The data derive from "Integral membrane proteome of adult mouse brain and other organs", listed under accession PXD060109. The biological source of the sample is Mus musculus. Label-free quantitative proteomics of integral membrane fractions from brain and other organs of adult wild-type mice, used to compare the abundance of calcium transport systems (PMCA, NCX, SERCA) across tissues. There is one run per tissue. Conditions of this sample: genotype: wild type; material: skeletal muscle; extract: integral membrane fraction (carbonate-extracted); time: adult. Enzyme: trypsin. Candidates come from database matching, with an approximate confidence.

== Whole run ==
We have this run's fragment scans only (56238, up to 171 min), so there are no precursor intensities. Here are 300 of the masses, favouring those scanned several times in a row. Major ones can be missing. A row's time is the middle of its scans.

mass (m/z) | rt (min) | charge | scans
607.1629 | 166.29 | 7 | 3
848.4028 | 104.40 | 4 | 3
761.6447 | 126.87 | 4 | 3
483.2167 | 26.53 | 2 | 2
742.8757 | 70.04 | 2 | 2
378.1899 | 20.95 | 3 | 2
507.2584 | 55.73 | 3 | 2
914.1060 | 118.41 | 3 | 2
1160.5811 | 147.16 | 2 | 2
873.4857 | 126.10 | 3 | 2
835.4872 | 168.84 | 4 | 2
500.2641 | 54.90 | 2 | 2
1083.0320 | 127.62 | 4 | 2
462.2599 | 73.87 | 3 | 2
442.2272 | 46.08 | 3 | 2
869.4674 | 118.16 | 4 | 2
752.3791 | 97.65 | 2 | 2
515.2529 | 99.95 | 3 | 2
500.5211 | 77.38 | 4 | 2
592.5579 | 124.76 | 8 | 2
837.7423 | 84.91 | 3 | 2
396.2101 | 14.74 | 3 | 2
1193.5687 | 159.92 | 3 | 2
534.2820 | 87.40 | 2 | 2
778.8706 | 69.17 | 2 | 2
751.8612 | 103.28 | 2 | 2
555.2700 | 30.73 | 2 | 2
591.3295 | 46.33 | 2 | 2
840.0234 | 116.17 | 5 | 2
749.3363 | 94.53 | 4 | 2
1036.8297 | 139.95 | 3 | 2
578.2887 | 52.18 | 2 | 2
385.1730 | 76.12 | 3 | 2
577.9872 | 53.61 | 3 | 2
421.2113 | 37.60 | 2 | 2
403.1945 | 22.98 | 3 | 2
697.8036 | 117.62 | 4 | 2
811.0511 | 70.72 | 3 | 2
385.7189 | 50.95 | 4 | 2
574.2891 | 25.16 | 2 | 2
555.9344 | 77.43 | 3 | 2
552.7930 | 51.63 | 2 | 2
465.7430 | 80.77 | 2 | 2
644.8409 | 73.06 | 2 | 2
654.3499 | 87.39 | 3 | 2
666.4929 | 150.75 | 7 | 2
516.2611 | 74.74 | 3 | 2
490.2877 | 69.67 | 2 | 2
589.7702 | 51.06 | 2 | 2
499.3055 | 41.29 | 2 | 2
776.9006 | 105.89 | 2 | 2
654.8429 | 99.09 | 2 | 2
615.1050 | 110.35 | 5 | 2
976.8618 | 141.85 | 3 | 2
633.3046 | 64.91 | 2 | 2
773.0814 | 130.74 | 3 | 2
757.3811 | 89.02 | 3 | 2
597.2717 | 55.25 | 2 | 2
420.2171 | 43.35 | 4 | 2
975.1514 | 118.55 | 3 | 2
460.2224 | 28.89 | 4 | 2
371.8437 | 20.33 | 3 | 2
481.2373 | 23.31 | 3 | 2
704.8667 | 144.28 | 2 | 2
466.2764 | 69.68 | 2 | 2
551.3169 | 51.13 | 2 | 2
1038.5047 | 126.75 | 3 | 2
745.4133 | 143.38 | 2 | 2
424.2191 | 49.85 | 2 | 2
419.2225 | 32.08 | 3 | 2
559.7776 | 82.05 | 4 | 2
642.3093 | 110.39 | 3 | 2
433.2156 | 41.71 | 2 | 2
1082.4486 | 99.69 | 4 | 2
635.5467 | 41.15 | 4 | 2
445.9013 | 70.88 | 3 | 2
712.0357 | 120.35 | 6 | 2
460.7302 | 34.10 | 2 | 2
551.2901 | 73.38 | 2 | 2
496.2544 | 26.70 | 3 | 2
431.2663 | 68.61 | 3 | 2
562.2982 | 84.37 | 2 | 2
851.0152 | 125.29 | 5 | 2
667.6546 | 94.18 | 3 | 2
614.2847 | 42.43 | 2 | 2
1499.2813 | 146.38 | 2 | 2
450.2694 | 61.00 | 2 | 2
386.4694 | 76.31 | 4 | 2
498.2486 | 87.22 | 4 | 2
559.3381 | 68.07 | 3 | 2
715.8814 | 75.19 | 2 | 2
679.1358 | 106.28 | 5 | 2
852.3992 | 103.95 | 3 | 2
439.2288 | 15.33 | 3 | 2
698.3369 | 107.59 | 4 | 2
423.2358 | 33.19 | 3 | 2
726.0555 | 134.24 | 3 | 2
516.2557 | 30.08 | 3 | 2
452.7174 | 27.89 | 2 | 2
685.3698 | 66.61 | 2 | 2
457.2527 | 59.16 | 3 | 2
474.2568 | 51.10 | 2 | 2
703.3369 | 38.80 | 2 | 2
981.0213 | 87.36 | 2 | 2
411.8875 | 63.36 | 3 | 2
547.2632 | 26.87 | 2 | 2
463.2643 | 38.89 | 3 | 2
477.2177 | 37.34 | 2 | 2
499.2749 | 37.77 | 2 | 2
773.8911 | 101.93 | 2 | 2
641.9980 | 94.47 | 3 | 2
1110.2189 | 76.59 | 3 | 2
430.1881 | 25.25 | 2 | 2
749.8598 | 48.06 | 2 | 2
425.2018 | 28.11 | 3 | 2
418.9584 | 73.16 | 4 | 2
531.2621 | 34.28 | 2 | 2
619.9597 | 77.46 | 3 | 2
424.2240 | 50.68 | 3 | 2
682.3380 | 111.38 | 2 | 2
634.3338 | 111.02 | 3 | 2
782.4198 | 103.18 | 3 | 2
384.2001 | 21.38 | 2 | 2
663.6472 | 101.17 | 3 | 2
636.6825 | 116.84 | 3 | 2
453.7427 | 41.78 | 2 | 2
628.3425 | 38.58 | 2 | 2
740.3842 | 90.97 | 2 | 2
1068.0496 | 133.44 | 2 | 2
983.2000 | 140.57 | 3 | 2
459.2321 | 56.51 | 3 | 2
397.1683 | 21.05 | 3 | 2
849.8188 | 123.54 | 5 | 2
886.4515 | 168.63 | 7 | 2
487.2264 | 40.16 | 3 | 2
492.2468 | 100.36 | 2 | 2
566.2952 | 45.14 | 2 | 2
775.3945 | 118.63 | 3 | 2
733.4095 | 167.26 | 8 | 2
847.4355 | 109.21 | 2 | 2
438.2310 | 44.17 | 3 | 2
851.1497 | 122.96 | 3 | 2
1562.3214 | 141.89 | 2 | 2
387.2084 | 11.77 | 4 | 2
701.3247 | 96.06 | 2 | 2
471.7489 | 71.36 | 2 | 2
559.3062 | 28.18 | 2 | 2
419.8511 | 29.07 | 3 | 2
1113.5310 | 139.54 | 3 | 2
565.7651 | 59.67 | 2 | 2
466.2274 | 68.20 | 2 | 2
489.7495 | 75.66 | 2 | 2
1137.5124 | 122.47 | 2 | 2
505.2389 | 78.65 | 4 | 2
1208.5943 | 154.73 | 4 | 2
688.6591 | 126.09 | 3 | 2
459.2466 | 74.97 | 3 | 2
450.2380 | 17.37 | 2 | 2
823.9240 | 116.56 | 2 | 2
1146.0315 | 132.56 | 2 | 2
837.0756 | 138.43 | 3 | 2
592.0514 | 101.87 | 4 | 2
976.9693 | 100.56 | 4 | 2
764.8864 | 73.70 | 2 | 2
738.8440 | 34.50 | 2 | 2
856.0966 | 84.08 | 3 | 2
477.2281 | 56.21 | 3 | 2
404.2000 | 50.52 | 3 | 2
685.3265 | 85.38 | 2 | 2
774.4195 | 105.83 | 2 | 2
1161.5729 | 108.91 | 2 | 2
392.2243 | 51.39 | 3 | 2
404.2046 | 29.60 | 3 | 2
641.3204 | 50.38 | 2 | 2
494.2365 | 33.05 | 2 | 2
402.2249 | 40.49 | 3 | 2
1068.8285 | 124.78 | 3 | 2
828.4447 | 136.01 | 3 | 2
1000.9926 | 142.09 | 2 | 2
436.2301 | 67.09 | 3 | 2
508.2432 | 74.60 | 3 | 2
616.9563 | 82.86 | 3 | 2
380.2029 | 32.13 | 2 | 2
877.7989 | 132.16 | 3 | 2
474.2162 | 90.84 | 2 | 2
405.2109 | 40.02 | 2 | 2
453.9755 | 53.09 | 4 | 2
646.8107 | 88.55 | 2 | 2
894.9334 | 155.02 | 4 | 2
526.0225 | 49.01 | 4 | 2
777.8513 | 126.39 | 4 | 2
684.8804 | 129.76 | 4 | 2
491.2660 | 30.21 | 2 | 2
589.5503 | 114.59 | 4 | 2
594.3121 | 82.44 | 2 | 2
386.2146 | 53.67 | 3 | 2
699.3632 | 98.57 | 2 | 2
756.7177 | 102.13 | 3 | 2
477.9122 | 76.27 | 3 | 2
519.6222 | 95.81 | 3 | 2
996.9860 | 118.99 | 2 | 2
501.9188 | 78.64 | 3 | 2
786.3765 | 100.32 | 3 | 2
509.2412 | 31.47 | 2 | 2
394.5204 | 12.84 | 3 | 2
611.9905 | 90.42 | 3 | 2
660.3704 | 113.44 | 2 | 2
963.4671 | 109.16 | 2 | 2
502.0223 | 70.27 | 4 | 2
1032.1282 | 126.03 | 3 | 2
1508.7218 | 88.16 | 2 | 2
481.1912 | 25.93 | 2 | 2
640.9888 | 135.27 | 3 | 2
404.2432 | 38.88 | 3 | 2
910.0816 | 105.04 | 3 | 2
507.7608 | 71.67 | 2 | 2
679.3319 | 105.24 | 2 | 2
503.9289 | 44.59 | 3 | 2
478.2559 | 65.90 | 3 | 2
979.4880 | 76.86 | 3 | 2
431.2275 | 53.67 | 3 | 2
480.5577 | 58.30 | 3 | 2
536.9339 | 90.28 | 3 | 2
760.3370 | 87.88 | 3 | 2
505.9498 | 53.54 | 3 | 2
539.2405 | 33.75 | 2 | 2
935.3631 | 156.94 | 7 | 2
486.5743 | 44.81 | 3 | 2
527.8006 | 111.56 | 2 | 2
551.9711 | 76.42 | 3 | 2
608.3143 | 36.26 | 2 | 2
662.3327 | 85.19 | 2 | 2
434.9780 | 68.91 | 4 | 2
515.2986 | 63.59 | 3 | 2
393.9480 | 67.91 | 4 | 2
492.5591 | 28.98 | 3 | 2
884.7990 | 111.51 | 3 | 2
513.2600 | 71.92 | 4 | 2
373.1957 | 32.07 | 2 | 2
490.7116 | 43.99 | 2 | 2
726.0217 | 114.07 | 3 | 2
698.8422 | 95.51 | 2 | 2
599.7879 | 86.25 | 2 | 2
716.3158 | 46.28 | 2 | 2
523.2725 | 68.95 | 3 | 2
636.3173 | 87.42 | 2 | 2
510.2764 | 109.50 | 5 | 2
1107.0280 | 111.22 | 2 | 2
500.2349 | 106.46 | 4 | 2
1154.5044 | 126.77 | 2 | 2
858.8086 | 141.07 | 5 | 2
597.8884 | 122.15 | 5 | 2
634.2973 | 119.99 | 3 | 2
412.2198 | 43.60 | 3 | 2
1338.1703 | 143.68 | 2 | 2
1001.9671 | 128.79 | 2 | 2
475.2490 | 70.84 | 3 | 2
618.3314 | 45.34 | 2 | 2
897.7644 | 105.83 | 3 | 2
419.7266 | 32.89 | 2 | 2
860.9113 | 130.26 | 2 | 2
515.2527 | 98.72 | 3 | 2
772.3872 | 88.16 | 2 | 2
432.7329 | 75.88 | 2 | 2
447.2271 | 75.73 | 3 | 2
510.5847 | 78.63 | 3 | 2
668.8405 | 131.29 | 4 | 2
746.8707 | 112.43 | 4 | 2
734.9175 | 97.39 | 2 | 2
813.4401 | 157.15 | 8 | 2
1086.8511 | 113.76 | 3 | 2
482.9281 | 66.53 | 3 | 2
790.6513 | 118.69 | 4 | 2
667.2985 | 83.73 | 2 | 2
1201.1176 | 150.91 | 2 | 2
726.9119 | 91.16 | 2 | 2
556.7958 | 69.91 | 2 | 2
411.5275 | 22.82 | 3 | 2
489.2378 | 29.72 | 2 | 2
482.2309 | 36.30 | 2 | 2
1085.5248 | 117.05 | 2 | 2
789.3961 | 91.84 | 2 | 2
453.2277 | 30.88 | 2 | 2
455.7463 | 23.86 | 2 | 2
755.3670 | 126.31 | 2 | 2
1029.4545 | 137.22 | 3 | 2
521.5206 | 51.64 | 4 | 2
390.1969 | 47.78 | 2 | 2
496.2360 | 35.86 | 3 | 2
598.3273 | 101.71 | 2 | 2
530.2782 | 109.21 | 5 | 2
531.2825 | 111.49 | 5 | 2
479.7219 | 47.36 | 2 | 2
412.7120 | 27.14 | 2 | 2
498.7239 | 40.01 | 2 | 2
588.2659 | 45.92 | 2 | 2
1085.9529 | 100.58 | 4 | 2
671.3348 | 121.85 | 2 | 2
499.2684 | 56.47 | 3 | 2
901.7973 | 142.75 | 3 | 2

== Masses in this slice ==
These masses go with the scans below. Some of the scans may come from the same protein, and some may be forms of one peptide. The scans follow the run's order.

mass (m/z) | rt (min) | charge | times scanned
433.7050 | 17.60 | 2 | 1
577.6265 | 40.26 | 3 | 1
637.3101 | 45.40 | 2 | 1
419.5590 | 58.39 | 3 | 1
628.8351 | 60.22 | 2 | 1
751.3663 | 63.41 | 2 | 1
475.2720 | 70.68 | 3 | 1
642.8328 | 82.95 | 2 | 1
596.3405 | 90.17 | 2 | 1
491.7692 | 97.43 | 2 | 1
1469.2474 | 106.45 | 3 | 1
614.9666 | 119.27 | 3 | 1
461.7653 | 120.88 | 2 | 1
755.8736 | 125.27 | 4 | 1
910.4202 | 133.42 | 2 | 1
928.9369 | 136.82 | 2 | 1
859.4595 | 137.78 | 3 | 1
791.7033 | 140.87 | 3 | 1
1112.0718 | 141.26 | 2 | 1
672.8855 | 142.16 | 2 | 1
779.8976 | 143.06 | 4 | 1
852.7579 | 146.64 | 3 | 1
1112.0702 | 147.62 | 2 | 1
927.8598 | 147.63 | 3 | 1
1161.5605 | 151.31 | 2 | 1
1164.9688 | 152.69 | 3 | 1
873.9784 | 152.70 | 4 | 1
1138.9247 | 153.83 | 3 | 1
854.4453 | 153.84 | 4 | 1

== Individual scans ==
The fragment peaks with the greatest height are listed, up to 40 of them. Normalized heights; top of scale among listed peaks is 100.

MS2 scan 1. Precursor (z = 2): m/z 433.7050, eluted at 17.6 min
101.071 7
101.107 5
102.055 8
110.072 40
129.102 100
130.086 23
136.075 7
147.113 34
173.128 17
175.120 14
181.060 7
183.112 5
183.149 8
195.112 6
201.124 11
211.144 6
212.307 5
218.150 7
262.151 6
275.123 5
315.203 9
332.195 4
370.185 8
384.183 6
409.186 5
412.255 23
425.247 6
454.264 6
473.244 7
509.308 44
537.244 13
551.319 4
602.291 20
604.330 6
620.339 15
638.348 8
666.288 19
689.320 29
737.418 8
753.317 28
Peak annotations: Imm-Q = 101.071; Imm-E = 102.055; a2 = 173.128; y1 = 175.120; b2-H2O = 183.112; b2 = 201.124; y2 = 262.151; y3 = 409.186; y4-CH4SO = 473.244; y4 = 537.244; y5-CH4SO = 602.291; y5 = 666.288; y6-CH4SO = 689.320; y6 = 753.317
Top hit: LSEQM[Oxidation]SR
Confidence in the match: near certain
Lower-ranked matches: -
Protein: Protein-cysteine N-palmitoyltransferase HHAT-like protein (Hhatl, Q9D1G3)
Likely co-fragmented peptide: KVEPPPAK, 2+, precursor 433.26. Ions: y1 = 147.113; y2 = 218.150; y3 = 315.203; y4 = 412.255; b4 = 454.264; y5 = 509.308; b5 = 551.319; y6 = 638.348; y7 = 737.418

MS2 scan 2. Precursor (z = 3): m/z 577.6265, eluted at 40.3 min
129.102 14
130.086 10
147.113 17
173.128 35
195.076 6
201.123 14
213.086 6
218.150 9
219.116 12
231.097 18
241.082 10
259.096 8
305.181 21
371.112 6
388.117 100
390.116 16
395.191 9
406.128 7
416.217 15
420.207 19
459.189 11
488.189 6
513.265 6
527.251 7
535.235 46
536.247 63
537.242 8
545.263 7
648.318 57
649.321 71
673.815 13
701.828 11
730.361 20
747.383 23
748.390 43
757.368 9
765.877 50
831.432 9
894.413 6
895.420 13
Peak annotations: y1-H2O = 129.102; y1-NH3 = 130.086; y1 = 147.113; a2 = 173.128; b2 = 201.123; y6++ = 416.217; y10++ = 673.815; y11++ = 730.361; y12-NH3++ = 757.368; y12++ = 765.877; y6 = 831.432
Top hit: SLALEEEQRQDREK
Confidence in the match: very likely
Lower-ranked matches: -
Protein: Protein-cysteine N-palmitoyltransferase HHAT-like protein (Hhatl, Q9D1G3)
Likely co-fragmented peptide: EEM[Oxidation]VLDDSAK, 2+, precursor 576.76. Ions: y2 = 218.150; y3 = 305.181; b3 = 406.128; y4 = 420.207; y5 = 535.235; y6 = 648.318; y7 = 747.383

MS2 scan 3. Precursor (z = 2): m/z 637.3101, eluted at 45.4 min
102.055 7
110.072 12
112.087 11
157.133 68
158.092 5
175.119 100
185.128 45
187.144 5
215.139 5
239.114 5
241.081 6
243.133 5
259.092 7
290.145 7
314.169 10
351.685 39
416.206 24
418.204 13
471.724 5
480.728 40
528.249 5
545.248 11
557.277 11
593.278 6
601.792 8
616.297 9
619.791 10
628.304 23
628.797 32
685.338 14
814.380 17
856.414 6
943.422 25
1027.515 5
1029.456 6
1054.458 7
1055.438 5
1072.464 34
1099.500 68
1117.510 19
Peak annotations: Imm-E = 102.055; Imm-R-NH3 = 112.087; a2 = 157.133; y1-NH3 = 158.092; y1 = 175.119; b2 = 185.128; int(LE-CO) = 215.139; int(EE-H2O) = 241.081; int(LE) = 243.133; int(EE) = 259.092; y2 = 290.145; b3 = 314.169; y5++ = 351.685; y6++ = 416.206; y3 = 418.204; y7-H2O++ = 471.724; y7++ = 480.728; int(QRQD) = 528.249; y8++ = 545.248; y4-NH3 = 557.277; y9-NH3++ = 593.278; y9++ = 601.792; p-H2O++ = 628.304; p-NH3++ = 628.797; y5-NH3 = 685.338; y6-NH3 = 814.380; b7 = 856.414; y7-NH3 = 943.422; y8-NH3 = 1072.464; b9 = 1099.500
Top hit: ALEEEQRQDR
Confidence in the match: near certain
Lower-ranked matches: -
Protein: Protein-cysteine N-palmitoyltransferase HHAT-like protein (Hhatl, Q9D1G3)

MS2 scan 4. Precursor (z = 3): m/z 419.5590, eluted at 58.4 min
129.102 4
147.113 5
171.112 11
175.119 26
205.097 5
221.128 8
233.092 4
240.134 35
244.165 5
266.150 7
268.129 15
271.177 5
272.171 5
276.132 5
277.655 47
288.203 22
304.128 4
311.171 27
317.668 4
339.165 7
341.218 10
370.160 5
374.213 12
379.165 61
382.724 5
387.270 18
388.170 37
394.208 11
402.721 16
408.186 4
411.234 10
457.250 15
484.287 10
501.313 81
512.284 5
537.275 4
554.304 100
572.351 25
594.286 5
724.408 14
Peak annotations: y1-H2O = 129.102; y1 = 147.113; y3++ = 171.112; b4++ = 240.134; y2 = 244.165; y3 = 341.218; b5 = 594.286
Top hit: LDHLDPPQPPK
Confidence in the match: very likely
Lower-ranked matches: -
Protein: Protein-cysteine N-palmitoyltransferase HHAT-like protein (Hhatl, Q9D1G3)

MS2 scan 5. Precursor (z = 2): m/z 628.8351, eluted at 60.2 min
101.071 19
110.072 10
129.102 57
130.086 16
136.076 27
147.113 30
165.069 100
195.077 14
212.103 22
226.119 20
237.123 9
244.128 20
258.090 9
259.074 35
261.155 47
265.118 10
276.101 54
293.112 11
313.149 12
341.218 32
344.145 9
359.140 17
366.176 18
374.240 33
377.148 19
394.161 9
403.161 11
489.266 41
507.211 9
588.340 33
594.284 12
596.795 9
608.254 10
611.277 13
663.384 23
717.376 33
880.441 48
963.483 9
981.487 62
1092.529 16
The same neutral mass as scan 4, at another charge, but 2 min later. Recurring here: scan 4's b5, y1 and y3.
Peak annotations: Imm-Q = 101.071; Imm-H = 110.072; y1-H2O = 129.102; y1-NH3 = 130.086; y1 = 147.113; y3 = 341.218; b3 = 366.176; b5 = 594.284; y6 = 663.384
Top hit: LDHLDPPQPPK
Confidence in the match: very likely
Lower-ranked matches: -
Protein: Protein-cysteine N-palmitoyltransferase HHAT-like protein (Hhatl, Q9D1G3)
Likely co-fragmented peptide: M[Oxidation]QTYEVDLNK, 2+, precursor 628.80. Ions: y2 = 261.155; b2 = 276.101; y3 = 374.240; b3 = 377.148; y4 = 489.266; y5 = 588.340; y6 = 717.376; y7 = 880.441; y8 = 981.487

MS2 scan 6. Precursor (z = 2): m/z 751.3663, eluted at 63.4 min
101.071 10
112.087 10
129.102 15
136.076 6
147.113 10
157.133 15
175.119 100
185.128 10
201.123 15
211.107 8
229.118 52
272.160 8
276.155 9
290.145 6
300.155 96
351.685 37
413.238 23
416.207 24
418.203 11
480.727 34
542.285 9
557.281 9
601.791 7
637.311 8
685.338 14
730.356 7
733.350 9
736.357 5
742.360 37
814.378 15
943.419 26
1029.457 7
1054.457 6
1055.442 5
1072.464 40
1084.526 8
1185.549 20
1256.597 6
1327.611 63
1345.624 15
Relative to scan 3, the neutral mass is about 228.11 Da heavier. Shared peaks include that scan's y1, y2, y3, y6++, y7++ and y9++. Moved by the same mass: that scan's b2 to 413.238 (b4 here), b3 to 542.285 (b5 here), b7 to 1084.526 (b9 here), b9 to 1327.611 (b11 here).
Peak annotations: Imm-Q = 101.071; Imm-R-NH3 = 112.087; int(LA-CO) = 157.133; y1 = 175.119; int(LA) = 185.128; a2 = 201.123; b2-H2O = 211.107; b2 = 229.118; a3 = 272.160; y2 = 290.145; b3 = 300.155; b4 = 413.238; y6++ = 416.207; y3 = 418.203; y7++ = 480.727; b5 = 542.285; y4-NH3 = 557.281; y9++ = 601.791; y10++ = 637.311; y5-NH3 = 685.338; p-H2O++ = 742.360; y6-NH3 = 814.378; y7-NH3 = 943.419; y8-NH3 = 1072.464; b9 = 1084.526; y9-NH3 = 1185.549; b11 = 1327.611
Top hit: [Formyl]-SLALEEEQRQDR
Confidence in the match: very likely
Lower-ranked matches: -
Protein: Protein-cysteine N-palmitoyltransferase HHAT-like protein (Hhatl, Q9D1G3)

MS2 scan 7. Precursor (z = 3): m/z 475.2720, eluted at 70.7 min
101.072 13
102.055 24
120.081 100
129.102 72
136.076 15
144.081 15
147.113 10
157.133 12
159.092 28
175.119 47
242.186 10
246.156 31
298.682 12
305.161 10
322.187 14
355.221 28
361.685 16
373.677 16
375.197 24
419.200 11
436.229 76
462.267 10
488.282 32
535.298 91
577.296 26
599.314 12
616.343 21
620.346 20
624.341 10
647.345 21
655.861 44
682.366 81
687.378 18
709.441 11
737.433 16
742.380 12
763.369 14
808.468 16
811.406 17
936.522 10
Peak annotations: Imm-Q = 101.072; Imm-E = 102.055; a2 = 157.133; y1 = 175.119; y2 = 246.156; y3 = 375.197; y4 = 488.282; y5-NH3 = 599.314; y5 = 616.343; y11++ = 620.346; b6 = 624.341; y12-NH3++ = 647.345; y12++ = 655.861; y6 = 687.378; b7 = 737.433; b8 = 808.468; b9 = 936.522
Top hit: LAERGPLAQIEAR
Confidence in the match: near certain
Lower-ranked matches: -
Protein: Protein-cysteine N-palmitoyltransferase HHAT-like protein (Hhatl, Q9D1G3)
Likely co-fragmented peptide: LKENQEFVNFR, 3+, precursor 475.25. Ions: b2 = 242.186; y2 = 322.187; y3 = 436.229; y4 = 535.298; y5 = 682.366; y6 = 811.406

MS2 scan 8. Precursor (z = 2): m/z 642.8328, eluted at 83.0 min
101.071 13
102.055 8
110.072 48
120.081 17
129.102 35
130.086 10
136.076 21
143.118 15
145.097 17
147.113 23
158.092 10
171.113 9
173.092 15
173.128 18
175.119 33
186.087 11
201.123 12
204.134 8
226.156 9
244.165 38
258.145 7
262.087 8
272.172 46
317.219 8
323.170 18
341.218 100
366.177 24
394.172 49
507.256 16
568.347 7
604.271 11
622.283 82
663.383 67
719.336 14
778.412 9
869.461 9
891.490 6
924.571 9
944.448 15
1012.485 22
Relative to scan 5, this peptide measures about 28.00 Da heavier. The peaks in common include scan 5's y1, y3 and y6. Moved by the same mass: scan 5's b3 to 394.172, b5 to 622.283.
Peak annotations: Imm-Q = 101.071; Imm-H = 110.072; y1-H2O = 129.102; y1-NH3 = 130.086; y1 = 147.113; y2-H2O = 226.156; y2 = 244.165; int(PPQ) = 323.170; y3 = 341.218; a3 = 366.177; b3 = 394.172; b4 = 507.256; b5-H2O = 604.271; b5 = 622.283; y6 = 663.383; b6 = 719.336; y7 = 778.412; y8 = 891.490; b8 = 944.448
Top hit: [Formyl]-LDHLDPPQPPK
Confidence in the match: very likely
Lower-ranked matches: -
Protein: Protein-cysteine N-palmitoyltransferase HHAT-like protein (Hhatl, Q9D1G3)

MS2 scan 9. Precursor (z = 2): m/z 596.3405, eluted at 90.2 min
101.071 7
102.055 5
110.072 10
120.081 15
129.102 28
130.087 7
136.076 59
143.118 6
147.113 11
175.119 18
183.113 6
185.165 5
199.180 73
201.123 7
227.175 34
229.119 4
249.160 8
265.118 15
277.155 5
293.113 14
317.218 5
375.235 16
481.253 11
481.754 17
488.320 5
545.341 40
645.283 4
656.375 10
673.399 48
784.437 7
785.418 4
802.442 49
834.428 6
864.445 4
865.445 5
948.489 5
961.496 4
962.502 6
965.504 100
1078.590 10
Peak annotations: Imm-Q = 101.071; Imm-E = 102.055; Imm-Y = 136.076; y1 = 175.119; int(IS-H2O) = 183.113; a2 = 199.180; int(IS) = 201.123; b2 = 227.175; int(LY-CO) = 249.160; int(YE-CO) = 265.118; int(LY) = 277.155; int(YE) = 293.113; y3 = 375.235; y4 = 488.320; y5 = 545.341; y6-NH3 = 656.375; y6 = 673.399; y7-H2O = 784.437; y7-NH3 = 785.418; y7 = 802.442; y8 = 965.504; y9 = 1078.590
Top hit: LLYEQGISLR
Confidence in the match: near certain
Lower-ranked matches: -
Protein: Equilibrative nucleobase transporter 1 (Slc43a3, A2AVZ9)

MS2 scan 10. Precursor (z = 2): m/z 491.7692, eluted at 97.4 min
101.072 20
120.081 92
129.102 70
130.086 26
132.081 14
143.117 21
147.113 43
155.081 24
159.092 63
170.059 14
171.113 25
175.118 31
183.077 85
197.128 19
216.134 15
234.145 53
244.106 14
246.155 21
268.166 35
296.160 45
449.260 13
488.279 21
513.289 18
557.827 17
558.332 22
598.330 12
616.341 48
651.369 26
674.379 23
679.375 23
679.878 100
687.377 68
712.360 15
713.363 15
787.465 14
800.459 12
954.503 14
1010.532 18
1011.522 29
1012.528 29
Relative to scan 7, this peptide measures about 441.27 Da lighter. Shared peaks include that scan's y1, y2, y4, y5 and y6. Moved by the same mass: scan 7's b6 to 183.077 (b2 here), b7 to 296.160 (b3 here).
Peak annotations: Imm-Q = 101.072; a2 = 155.081; y1 = 175.118; b2 = 183.077; y2 = 246.155; a3 = 268.166; b3 = 296.160; y8++ = 449.260; y4 = 488.279; y5-H2O = 598.330; y5 = 616.341; y6 = 687.377; y7 = 800.459
Top hit: [Formyl]-GPLAQIEAR
Confidence in the match: very likely
Lower-ranked matches: -
Protein: Protein-cysteine N-palmitoyltransferase HHAT-like protein (Hhatl, Q9D1G3)

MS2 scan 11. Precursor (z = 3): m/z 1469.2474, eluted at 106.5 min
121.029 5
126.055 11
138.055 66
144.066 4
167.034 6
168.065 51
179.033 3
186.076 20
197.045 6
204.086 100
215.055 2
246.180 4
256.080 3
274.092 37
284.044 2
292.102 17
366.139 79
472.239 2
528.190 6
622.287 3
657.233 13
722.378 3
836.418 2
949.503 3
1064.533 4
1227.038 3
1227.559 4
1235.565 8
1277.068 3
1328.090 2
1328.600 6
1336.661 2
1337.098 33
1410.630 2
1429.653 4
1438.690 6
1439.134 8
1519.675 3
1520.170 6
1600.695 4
Peak annotations: none made
Top hit: unknown

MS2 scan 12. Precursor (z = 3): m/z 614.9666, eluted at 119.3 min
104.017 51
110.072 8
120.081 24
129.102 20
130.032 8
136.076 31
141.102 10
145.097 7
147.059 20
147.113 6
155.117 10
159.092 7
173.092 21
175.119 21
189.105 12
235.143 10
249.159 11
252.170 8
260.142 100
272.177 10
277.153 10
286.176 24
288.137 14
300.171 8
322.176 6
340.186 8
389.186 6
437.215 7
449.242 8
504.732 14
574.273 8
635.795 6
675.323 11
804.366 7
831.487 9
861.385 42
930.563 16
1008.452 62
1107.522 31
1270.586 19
Peak annotations: Imm-H = 110.072; Imm-F = 120.081; Imm-Y = 136.076; int(TA-CO) = 145.097; a1 = 147.059; int(TA) = 173.092; y1 = 175.119; int(LY-CO) = 249.159; a2 = 260.142; int(LY) = 277.153; int(ITA) = 286.176; b2 = 288.137; b3 = 389.186; y3 = 437.215; int(TALY) = 449.242; y8++ = 504.732; y4 = 574.273; y10++ = 635.795; y5 = 675.323; y6 = 804.366; y7 = 861.385; y8 = 1008.452; y9 = 1107.522; y10 = 1270.586
Top hit: C[Propionamide]ITALYVFGETHFDR
Confidence in the match: likely
Lower-ranked matches: -
Protein: Protein-cysteine N-palmitoyltransferase HHAT-like protein (Hhatl, Q9D1G3), if the peptide is right

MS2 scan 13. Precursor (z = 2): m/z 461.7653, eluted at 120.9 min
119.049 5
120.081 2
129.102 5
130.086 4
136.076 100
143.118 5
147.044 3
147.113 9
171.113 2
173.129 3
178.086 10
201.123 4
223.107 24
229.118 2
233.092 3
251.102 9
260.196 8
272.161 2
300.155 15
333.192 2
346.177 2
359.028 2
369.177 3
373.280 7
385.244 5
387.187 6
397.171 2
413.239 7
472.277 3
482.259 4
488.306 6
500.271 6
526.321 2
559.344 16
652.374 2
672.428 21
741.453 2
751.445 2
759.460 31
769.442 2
Peak annotations: y1-H2O = 129.102; y1-NH3 = 130.086; Imm-Y = 136.076; y1 = 147.113; int(SL-CO) = 173.129; int(SL) = 201.123; a2 = 223.107; int(DL) = 229.118; b2-H2O = 233.092; b2 = 251.102; y2 = 260.196; int(SLA) = 272.161; int(LAD) = 300.155; b3-H2O = 346.177; y3 = 373.280; int(SLAD) = 387.187; int(LADL) = 413.239; y4 = 488.306; y5 = 559.344; y6 = 672.428; y7-H2O = 741.453; y7 = 759.460
Top hit: YSLADLLK
Confidence in the match: near certain
Lower-ranked matches: -
Protein: Protein-cysteine N-palmitoyltransferase HHAT-like protein (Hhatl, Q9D1G3)

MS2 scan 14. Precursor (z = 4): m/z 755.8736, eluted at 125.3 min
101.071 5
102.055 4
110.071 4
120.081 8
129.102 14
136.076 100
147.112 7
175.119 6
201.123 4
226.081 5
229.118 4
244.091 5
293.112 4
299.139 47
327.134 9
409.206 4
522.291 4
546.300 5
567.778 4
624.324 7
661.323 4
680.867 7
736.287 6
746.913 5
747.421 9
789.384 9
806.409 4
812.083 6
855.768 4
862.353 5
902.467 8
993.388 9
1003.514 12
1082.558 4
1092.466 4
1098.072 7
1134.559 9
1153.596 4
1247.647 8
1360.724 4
Peak annotations: Imm-Q = 101.071; Imm-E = 102.055; y1-H2O = 129.102; Imm-Y = 136.076; y1 = 147.112; int(DL-CO) = 201.123; int(EN-H2O) = 226.081; int(DL) = 229.118; int(EN) = 244.091; int(YE) = 293.112; a2 = 299.139; b2 = 327.134; y4 = 546.300; y9++ = 567.778; y10++ = 624.324; y5 = 661.323; y11++ = 680.867; y6 = 789.384; y21+++ = 855.768; y7 = 902.467; y8 = 1003.514; y18++ = 1098.072; y9 = 1134.559; y19-NH3++ = 1153.596; y10 = 1247.647; y11 = 1360.724
Top hit: YYENQQSDLDKYIILMTLQDRNEK
Confidence in the match: near certain
Lower-ranked matches: -
Protein: NADP-dependent malic enzyme, mitochondrial (Me3, Q8BMF3)

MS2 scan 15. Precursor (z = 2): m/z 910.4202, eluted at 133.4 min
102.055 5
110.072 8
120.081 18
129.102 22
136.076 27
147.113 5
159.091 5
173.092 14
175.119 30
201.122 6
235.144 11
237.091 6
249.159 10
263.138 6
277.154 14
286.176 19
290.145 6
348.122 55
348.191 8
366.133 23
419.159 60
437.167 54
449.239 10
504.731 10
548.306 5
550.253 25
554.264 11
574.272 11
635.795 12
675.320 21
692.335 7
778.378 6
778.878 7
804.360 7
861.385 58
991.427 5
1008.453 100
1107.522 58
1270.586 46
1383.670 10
Peak annotations: Imm-E = 102.055; Imm-H = 110.072; Imm-F = 120.081; Imm-Y = 136.076; int(TA) = 173.092; y1 = 175.119; int(YV-CO) = 235.144; a2 = 237.091; int(LY-CO) = 249.159; int(YV) = 263.138; int(LY) = 277.154; int(ITA) = 286.176; y2 = 290.145; b3-H2O = 348.122; int(ALY) = 348.191; b3 = 366.133; b4-H2O = 419.159; b4 = 437.167; int(TALY) = 449.239; y8++ = 504.731; b5 = 550.253; y9++ = 554.264; y4 = 574.272; y10++ = 635.795; y5 = 675.320; y11++ = 692.335; y13++ = 778.378; y13++ iso1 = 778.878; y6 = 804.360; y7 = 861.385; y8-NH3 = 991.427; y8 = 1008.453; y9 = 1107.522; y10 = 1270.586; y11 = 1383.670
Top hit: C[Trioxidation]ITALYVFGETHFDR
Confidence in the match: very likely
Lower-ranked matches: -
Protein: Protein-cysteine N-palmitoyltransferase HHAT-like protein (Hhatl, Q9D1G3)

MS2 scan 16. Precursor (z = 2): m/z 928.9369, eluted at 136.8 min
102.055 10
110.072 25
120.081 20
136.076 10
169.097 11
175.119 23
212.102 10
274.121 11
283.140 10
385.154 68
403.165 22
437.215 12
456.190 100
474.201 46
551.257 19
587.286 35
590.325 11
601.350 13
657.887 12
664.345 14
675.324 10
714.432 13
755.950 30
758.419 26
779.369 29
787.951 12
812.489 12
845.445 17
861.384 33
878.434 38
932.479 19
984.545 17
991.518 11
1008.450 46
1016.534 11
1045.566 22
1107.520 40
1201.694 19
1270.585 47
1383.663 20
Compared with scan 15, the neutral mass is about 37.03 Da heavier. Shared peaks include that scan's y1, y5, y7, y8, y9, y10 and y11. Shifted by that mass: scan 15's b3 to 403.165, b4 to 474.201, b5 to 587.286.
Peak annotations: Imm-E = 102.055; Imm-H = 110.072; Imm-F = 120.081; Imm-Y = 136.076; y1 = 175.119; b2 = 274.121; b3-H2O = 385.154; b3 = 403.165; y3 = 437.215; b4-H2O = 456.190; b4 = 474.201; b5 = 587.286; y5 = 675.324; y7 = 861.384; y8 = 1008.450; y9 = 1107.520; y10 = 1270.585; y11 = 1383.663
Top hit: C[Carbamidomethyl]IT[Formyl]ALYVFGETHFDR
Confidence in the match: likely
Lower-ranked matches: [Formyl]-C[Carbamidomethyl]ITALYVFGETHFDR, long shot
Same sequence; the site is what is uncertain.
Protein: Protein-cysteine N-palmitoyltransferase HHAT-like protein (Hhatl, Q9D1G3)

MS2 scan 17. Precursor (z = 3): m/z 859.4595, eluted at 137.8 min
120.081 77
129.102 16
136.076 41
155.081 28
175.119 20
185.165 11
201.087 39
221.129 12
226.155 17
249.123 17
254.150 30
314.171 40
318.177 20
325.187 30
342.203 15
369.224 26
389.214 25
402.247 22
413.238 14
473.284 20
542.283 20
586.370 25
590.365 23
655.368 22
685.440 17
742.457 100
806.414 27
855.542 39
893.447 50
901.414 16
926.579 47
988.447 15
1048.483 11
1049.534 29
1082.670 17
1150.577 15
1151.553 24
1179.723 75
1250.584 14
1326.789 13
Peak annotations: Imm-F = 120.081; Imm-Y = 136.076; int(PG) = 155.081; y1 = 175.119; a2 = 221.129; b2 = 249.123; int(PGV) = 254.150; int(PGVA) = 325.187; y4 = 402.247; y5 = 473.284; y6 = 586.370; y13++ = 590.365; y7 = 685.440; y8 = 742.457; y9 = 855.542; y10 = 926.579; b10 = 988.447; y12 = 1082.670; y13 = 1179.723; b12 = 1250.584; y14 = 1326.789
Top hit: TFTPGQGNNAYVFPGVALGVIAGGIR
Confidence in the match: near certain
Lower-ranked matches: -
Protein: NADP-dependent malic enzyme, mitochondrial (Me3, Q8BMF3)

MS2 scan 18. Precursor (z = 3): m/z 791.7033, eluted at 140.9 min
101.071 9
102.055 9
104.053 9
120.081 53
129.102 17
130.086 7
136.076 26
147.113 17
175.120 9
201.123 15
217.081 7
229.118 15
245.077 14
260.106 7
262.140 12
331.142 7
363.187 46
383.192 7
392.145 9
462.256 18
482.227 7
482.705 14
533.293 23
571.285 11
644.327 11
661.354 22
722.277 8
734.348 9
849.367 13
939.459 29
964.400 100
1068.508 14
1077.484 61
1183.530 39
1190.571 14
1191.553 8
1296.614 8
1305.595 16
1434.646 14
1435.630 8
Peak annotations: Imm-Q = 101.071; Imm-E = 102.055; Imm-M = 104.053; b2-NH3++ = 120.081; y1-H2O = 129.102; y1-NH3 = 130.086; Imm-Y = 136.076; y1 = 147.113; int(VT) = 201.123; int(TD) = 217.081; int(DL) = 229.118; int(DE) = 245.077; int(MQ) = 260.106; y2 = 262.140; int(MQA) = 331.142; y3 = 363.187; int(DEF) = 392.145; y4 = 462.256; b8++ = 482.705; y5 = 533.293; b5 = 571.285; y6-NH3 = 644.327; y6 = 661.354; b6 = 734.348; b7 = 849.367; y8 = 939.459; b8 = 964.400; y9 = 1068.508; b9 = 1077.484; y10 = 1183.530; b10 = 1190.571; y11 = 1296.614; b11 = 1305.595; b12 = 1434.646
Top hit: VRGEEYDDLLDEFMQAVTDK
Confidence in the match: near certain
Lower-ranked matches: -
Protein: NADP-dependent malic enzyme, mitochondrial (Me3, Q8BMF3)

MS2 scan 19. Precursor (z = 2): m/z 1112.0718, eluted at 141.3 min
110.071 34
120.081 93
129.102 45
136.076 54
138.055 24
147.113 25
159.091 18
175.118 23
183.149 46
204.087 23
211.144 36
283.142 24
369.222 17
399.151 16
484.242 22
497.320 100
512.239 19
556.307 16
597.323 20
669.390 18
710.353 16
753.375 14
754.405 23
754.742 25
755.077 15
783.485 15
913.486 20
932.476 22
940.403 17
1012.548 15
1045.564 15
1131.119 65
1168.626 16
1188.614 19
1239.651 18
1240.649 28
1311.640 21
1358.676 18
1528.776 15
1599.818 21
Peak annotations: y1-H2O = 129.102; Imm-Y = 136.076; y1 = 147.113; Imm-W = 159.091; a2 = 183.149; b2 = 211.144; b5 = 484.242; b6 = 597.323; y5 = 710.353
Top hit: LPDSALAGLAYS[Formyl]NLVYDWVK
Confidence in the match: long shot
Lower-ranked matches: LPDS[Formyl]ALAGLAYSNLVYDWVK, long shot
Same sequence; the site is what is uncertain.
Protein: Protein-cysteine N-palmitoyltransferase HHAT-like protein (Hhatl, Q9D1G3), if the peptide is right

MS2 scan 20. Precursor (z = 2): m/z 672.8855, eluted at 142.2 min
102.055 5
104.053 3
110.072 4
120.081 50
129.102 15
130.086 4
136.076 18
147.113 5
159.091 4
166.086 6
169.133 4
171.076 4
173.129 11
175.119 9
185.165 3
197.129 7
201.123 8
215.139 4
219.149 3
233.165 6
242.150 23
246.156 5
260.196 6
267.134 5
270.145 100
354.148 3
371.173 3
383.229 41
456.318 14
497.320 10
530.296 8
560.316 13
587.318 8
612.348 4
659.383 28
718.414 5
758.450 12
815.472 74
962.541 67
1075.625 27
Peak annotations: Imm-F = 120.081; b2 = 171.076; int(TV-CO) = 173.129; y1 = 175.119; int(TV) = 201.123; a3 = 242.150; y2 = 246.156; b3 = 270.145; b4 = 383.229; b5 = 530.296; y5 = 560.316; b6 = 587.318; y6 = 659.383; y7 = 758.450; y8 = 815.472; y9 = 962.541; y10 = 1075.625
Top hit: [Formyl]-AAVLFGVVNTVAR
Confidence in the match: very likely
Lower-ranked matches: -
Protein: Protein-cysteine N-palmitoyltransferase HHAT-like protein (Hhatl, Q9D1G3)

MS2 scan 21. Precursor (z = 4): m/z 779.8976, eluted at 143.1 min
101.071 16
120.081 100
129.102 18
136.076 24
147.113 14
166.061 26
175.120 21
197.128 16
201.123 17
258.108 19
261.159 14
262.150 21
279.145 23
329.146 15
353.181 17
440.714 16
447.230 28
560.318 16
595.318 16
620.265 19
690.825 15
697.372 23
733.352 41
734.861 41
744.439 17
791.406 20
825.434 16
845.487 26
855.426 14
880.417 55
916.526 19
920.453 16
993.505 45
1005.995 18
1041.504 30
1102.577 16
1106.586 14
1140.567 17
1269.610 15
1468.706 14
Peak annotations: Imm-Q = 101.071; Imm-F = 120.081; b1 = 166.061; y1 = 175.120; int(LS) = 201.123; int(EQ) = 258.108; int(IF) = 261.159; b2 = 279.145; int(AEQ) = 329.146; b7++ = 440.714; y4 = 447.230; y5 = 560.318; b10-H2O++ = 595.318; b5 = 620.265; y12-NH3++ = 690.825; y6 = 697.372; b6 = 733.352; y13++ = 734.861; y14++ = 791.406; y7 = 825.434; y15++ = 855.426; b7 = 880.417; b8 = 993.505; y18++ = 1005.995; y9 = 1041.504; b9 = 1106.586; y10 = 1140.567; y11 = 1269.610; y13 = 1468.706
Top hit: [Formyl]-HIPDEIFLLTAEQIAQEVSEQHLSQGR
Confidence in the match: likely
Lower-ranked matches: -
Protein: NADP-dependent malic enzyme, mitochondrial (Me3, Q8BMF3), if the peptide is right

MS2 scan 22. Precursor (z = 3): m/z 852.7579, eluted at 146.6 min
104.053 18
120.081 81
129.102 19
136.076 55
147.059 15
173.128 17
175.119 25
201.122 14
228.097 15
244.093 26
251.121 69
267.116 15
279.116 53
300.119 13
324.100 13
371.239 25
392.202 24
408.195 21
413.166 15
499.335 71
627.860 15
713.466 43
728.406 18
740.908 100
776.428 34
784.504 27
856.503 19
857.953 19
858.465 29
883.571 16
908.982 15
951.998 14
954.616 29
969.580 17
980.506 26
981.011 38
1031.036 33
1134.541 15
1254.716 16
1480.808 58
Peak annotations: Imm-M = 104.053; Imm-F = 120.081; Imm-Y = 136.076; y1 = 175.119; b2 = 324.100; y7 = 713.466; y8 = 784.504; y9 = 883.571; y10 = 954.616
Top hit: YC[Carbamidomethyl]MFNDDIQGTASVAVAGILAALR
Confidence in the match: very likely
Lower-ranked matches: -
Protein: NADP-dependent malic enzyme, mitochondrial (Me3, Q8BMF3)

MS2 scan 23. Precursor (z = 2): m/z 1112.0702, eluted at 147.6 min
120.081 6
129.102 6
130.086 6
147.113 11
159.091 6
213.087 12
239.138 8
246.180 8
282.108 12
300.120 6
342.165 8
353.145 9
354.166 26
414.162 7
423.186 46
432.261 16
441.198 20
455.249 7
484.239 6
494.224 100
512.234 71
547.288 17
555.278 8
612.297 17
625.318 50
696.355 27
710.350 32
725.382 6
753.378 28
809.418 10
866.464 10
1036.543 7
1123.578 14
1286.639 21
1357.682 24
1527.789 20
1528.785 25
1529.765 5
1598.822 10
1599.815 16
Peak annotations: y1-H2O = 129.102; y1-NH3 = 130.086; y1 = 147.113; Imm-W = 159.091; int(PD) = 213.087; b2 = 239.138; y2 = 246.180; int(PDS-H2O) = 282.108; int(PDS) = 300.120; b3 = 354.166; b4-H2O = 423.186; y3 = 432.261; b4 = 441.198; a5 = 484.239; b5-H2O = 494.224; b5 = 512.234; y4 = 547.288; int(PDSALA) = 555.278; b6 = 625.318; b7 = 696.355; y5 = 710.350; a8 = 725.382; b8 = 753.378; y6 = 809.418; b9 = 866.464; y8 = 1036.543; y9 = 1123.578; y10 = 1286.639; y11 = 1357.682; y13 = 1527.789; y13 iso1 = 1528.785; y14 = 1598.822; y14 iso1 = 1599.815
Top hit: [Formyl]-LPDSALAGLAYSNLVYDWVK
Confidence in the match: very likely
Lower-ranked matches: -
Protein: Protein-cysteine N-palmitoyltransferase HHAT-like protein (Hhatl, Q9D1G3)

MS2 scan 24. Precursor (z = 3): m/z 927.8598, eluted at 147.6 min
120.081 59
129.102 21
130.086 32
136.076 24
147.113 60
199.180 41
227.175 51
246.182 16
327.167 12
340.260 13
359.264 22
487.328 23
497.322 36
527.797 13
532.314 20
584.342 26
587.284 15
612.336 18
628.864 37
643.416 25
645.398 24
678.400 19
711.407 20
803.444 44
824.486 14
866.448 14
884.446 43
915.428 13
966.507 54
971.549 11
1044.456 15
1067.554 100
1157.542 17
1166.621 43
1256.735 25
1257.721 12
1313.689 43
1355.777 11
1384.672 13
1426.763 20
Peak annotations: Imm-F = 120.081; y1-H2O = 129.102; y1-NH3 = 130.086; Imm-Y = 136.076; y1 = 147.113; a2 = 199.180; b2 = 227.175; y2 = 246.182; int(PQT) = 327.167; b3 = 340.260; y3 = 359.264; y4 = 487.328; int(PQTTLA) = 612.336; y6 = 643.416; b6 = 645.398; y7 = 803.444; y8 = 966.507; b9 = 971.549; y9 = 1067.554; y10 = 1166.621; b12 = 1256.735; y11 = 1313.689; b13 = 1355.777; y12 = 1426.763
Top hit: LILTGFPQTTLAVLFVTYC[Carbamidomethyl]GVQLVK
Confidence in the match: near certain
Lower-ranked matches: -
Protein: Protein-cysteine N-palmitoyltransferase HHAT-like protein (Hhatl, Q9D1G3)

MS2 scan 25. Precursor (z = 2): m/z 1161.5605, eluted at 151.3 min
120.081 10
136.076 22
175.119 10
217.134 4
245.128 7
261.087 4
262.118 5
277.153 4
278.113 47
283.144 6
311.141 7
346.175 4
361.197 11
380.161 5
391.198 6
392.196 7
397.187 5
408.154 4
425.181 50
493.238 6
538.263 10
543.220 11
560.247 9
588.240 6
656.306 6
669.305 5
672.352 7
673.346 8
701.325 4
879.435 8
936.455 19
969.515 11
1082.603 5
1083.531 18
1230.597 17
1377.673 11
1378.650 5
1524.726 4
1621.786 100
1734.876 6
Peak annotations: Imm-F = 120.081; Imm-Y = 136.076; y1 = 175.119; int(PF-CO) = 217.134; int(PF) = 245.128; b2-NH3 = 261.087; int(NF) = 262.118; int(YL) = 277.153; b2 = 278.113; int(FY-CO) = 283.144; int(FY) = 311.141; int(MTF) = 380.161; int(PFF) = 392.196; a3 = 397.187; b3-NH3 = 408.154; b3 = 425.181; y4 = 538.263; a4 = 560.247; b4 = 588.240; y5 = 669.305; b5 = 701.325; y7 = 879.435; y8 = 936.455; y9 = 1083.531; y10 = 1230.597; y11 = 1377.673; y12 = 1524.726; y13 = 1621.786; y14 = 1734.876
Top hit: YNFYLPFFFFGPIMTFDR
Confidence in the match: near certain
Lower-ranked matches: -
Protein: Protein-cysteine N-palmitoyltransferase HHAT-like protein (Hhatl, Q9D1G3)

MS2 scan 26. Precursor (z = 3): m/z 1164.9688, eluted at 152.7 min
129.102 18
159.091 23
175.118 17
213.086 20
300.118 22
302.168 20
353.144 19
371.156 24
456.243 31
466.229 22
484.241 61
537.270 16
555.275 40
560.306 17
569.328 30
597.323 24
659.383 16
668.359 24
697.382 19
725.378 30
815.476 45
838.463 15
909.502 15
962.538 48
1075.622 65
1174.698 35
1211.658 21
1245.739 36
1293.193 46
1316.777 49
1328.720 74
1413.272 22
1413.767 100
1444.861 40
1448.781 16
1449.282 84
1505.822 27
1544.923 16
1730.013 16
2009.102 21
Compared with scan 20, this peptide measures about 2148.13 Da heavier. The peaks in common include scan 20's y1, y5, y6, y8, y9 and y10.
Peak annotations: Imm-W = 159.091; y1 = 175.118; int(PD) = 213.086; int(PDS) = 300.118; int(PDSA) = 371.156; a5 = 456.243; b5-H2O = 466.229; b5 = 484.241; int(PDSALA) = 555.275; y5 = 560.306; a6 = 569.328; b6 = 597.323; y6 = 659.383; b7 = 668.359; a8 = 697.382; b8 = 725.378; y8 = 815.476; b9 = 838.463; b10 = 909.502; y9 = 962.538; y10 = 1075.622; y11 = 1174.698; y12 = 1245.739; y13 = 1316.777; y26++ = 1413.272; y14 = 1444.861; y27++ = 1448.781; y16 = 1730.013
Top hit: LPDSALAGLAYSNLVYDWVKAAVLFGVVNTVAR
Confidence in the match: near certain
Lower-ranked matches: -
Protein: Protein-cysteine N-palmitoyltransferase HHAT-like protein (Hhatl, Q9D1G3)

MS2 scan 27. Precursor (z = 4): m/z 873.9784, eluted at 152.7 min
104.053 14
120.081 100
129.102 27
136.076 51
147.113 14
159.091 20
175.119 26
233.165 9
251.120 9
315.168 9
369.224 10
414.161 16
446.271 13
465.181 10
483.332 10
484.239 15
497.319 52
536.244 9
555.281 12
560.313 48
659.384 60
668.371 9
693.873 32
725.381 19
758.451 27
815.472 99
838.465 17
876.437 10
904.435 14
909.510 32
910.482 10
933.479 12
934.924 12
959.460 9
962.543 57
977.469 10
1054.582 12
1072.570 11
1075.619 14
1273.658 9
The same neutral mass as scan 26, in a different charge state and at about the same time. Recurring here: scan 26's b9, b10, y1, y5, y6, y8, y9 and y10.
Peak annotations: Imm-F = 120.081; Imm-Y = 136.076; Imm-W = 159.091; y1 = 175.119; int(SNL) = 315.168; y4 = 446.271; b5 = 484.239; int(PDSALA) = 555.281; y5 = 560.313; y6 = 659.384; b8 = 725.381; y7 = 758.451; y8 = 815.472; b9 = 838.465; b10 = 909.510; y9 = 962.543; b11 = 1072.570; y10 = 1075.619
Top hit: LPDSALAGLAYSNLVYDWVKAAVLFGVVNTVAR
Confidence in the match: very likely
Lower-ranked matches: -
Protein: Protein-cysteine N-palmitoyltransferase HHAT-like protein (Hhatl, Q9D1G3)

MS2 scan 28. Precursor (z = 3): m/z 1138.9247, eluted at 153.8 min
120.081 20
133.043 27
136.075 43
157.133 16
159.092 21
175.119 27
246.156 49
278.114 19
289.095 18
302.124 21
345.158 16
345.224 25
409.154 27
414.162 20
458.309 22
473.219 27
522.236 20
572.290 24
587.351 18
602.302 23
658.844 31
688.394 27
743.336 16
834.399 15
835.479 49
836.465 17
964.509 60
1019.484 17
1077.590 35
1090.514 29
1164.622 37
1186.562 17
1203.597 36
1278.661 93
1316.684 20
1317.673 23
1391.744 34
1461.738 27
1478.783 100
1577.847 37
Peak annotations: Imm-F = 120.081; Imm-C(cam) = 133.043; Imm-Y = 136.075; a2 = 157.133; Imm-W = 159.092; y1 = 175.119; y2 = 246.156; int(YN) = 278.114; int(C[Carbamidomethyl]GA) = 289.095; b3 = 345.158; y3 = 345.224; int(MYN) = 409.154; y4 = 458.309; b5 = 473.219; int(IMYN) = 522.236; b6 = 572.290; y5 = 587.351; y6 = 688.394; y7 = 835.479; y8 = 964.509; b9 = 1019.484; y9 = 1077.590; b10 = 1090.514; y10 = 1164.622; b11-NH3 = 1186.562; b11 = 1203.597; y11 = 1278.661; b12 = 1316.684; y12 = 1391.744; y13-NH3 = 1461.738; y13 = 1478.783; y14 = 1577.847
Top hit: ALC[Carbamidomethyl]GAVNFWAIIMYNLVSLNSLEFTELVAR
Confidence in the match: near certain
Lower-ranked matches: -
Protein: Protein-cysteine N-palmitoyltransferase HHAT-like protein (Hhatl, Q9D1G3)

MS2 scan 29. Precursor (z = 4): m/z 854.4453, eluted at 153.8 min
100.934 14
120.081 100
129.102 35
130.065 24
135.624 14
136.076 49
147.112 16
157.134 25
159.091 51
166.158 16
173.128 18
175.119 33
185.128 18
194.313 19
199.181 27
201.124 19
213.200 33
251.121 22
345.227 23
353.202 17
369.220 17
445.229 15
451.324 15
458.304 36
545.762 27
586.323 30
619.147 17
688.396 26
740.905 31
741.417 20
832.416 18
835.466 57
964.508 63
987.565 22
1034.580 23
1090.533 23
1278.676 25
The same neutral mass as scan 28, in a different charge state and at about the same time. Shared peaks include scan 28's b10, y1, y3, y4, y6, y7, y8 and y11.
Peak annotations: Imm-F = 120.081; Imm-Y = 136.076; a2 = 157.134; Imm-W = 159.091; int(SL-CO) = 173.128; y1 = 175.119; b2 = 185.128; int(SL) = 201.124; y3 = 345.227; y4 = 458.304; y6 = 688.396; y7 = 835.466; y8 = 964.508; b10 = 1090.533; y11 = 1278.676
Top hit: ALC[Carbamidomethyl]GAVNFWAIIMYNLVSLNSLEFTELVAR
Confidence in the match: very likely
Lower-ranked matches: -
Protein: Protein-cysteine N-palmitoyltransferase HHAT-like protein (Hhatl, Q9D1G3)

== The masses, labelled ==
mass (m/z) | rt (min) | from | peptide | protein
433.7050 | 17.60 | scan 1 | LSEQM[Oxidation]SR | Hhatl
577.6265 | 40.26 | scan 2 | SLALEEEQRQDREK | Hhatl
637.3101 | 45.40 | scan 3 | ALEEEQRQDR | Hhatl
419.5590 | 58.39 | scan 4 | LDHLDPPQPPK | Hhatl
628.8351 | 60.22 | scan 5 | LDHLDPPQPPK | Hhatl
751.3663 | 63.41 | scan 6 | [Formyl]-SLALEEEQRQDR | Hhatl
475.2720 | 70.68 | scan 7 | LAERGPLAQIEAR | Hhatl
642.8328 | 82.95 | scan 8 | [Formyl]-LDHLDPPQPPK | Hhatl
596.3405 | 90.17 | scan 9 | LLYEQGISLR | Slc43a3
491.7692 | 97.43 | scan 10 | [Formyl]-GPLAQIEAR | Hhatl
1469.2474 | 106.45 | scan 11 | not assigned | -
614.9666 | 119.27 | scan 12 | C[Propionamide]ITALYVFGETHFDR (uncertain) | Hhatl, if the peptide is right
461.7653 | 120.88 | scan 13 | YSLADLLK | Hhatl
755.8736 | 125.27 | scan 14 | YYENQQSDLDKYIILMTLQDRNEK | Me3
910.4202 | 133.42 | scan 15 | C[Trioxidation]ITALYVFGETHFDR | Hhatl
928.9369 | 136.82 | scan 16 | C[Carbamidomethyl]IT[Formyl]ALYVFGETHFDR (site uncertain) | Hhatl
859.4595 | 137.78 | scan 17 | TFTPGQGNNAYVFPGVALGVIAGGIR | Me3
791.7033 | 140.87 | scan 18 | VRGEEYDDLLDEFMQAVTDK | Me3
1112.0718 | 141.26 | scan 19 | LPDSALAGLAYS[Formyl]NLVYDWVK (only a guess) | Hhatl, if the peptide is right
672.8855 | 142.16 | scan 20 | [Formyl]-AAVLFGVVNTVAR | Hhatl
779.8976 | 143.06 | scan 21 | [Formyl]-HIPDEIFLLTAEQIAQEVSEQHLSQGR (uncertain) | Me3, if the peptide is right
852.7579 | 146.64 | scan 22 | YC[Carbamidomethyl]MFNDDIQGTASVAVAGILAALR | Me3
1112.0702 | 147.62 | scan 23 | [Formyl]-LPDSALAGLAYSNLVYDWVK | Hhatl
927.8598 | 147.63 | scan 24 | LILTGFPQTTLAVLFVTYC[Carbamidomethyl]GVQLVK | Hhatl
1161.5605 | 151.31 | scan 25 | YNFYLPFFFFGPIMTFDR | Hhatl
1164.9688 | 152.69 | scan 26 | LPDSALAGLAYSNLVYDWVKAAVLFGVVNTVAR | Hhatl
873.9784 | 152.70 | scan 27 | LPDSALAGLAYSNLVYDWVKAAVLFGVVNTVAR | Hhatl
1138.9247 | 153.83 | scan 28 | ALC[Carbamidomethyl]GAVNFWAIIMYNLVSLNSLEFTELVAR | Hhatl
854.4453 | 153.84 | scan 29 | ALC[Carbamidomethyl]GAVNFWAIIMYNLVSLNSLEFTELVAR | Hhatl

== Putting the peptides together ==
- Scans 1, 2, 3, 4, 5, 6, 7, 8, 10, 13, 15, 16, 20, 23, 24, 25, 26, 27, 28 and 29: 15 peptides of Protein-cysteine N-palmitoyltransferase HHAT-like protein (Hhatl, Q9D1G3). These scans cover residues 202-227, 282-340, 405-424, 428-457, 459-483 and 488-501 of its 503 residues. Scans 12 and 19 may belong here too.
- Scans 14, 17, 18 and 22: 4 peptides of NADP-dependent malic enzyme, mitochondrial (Me3, Q8BMF3). These scans cover residues 96-119, 251-270, 298-321 and 481-506 of its 604 residues. Scan 21 may belong here too.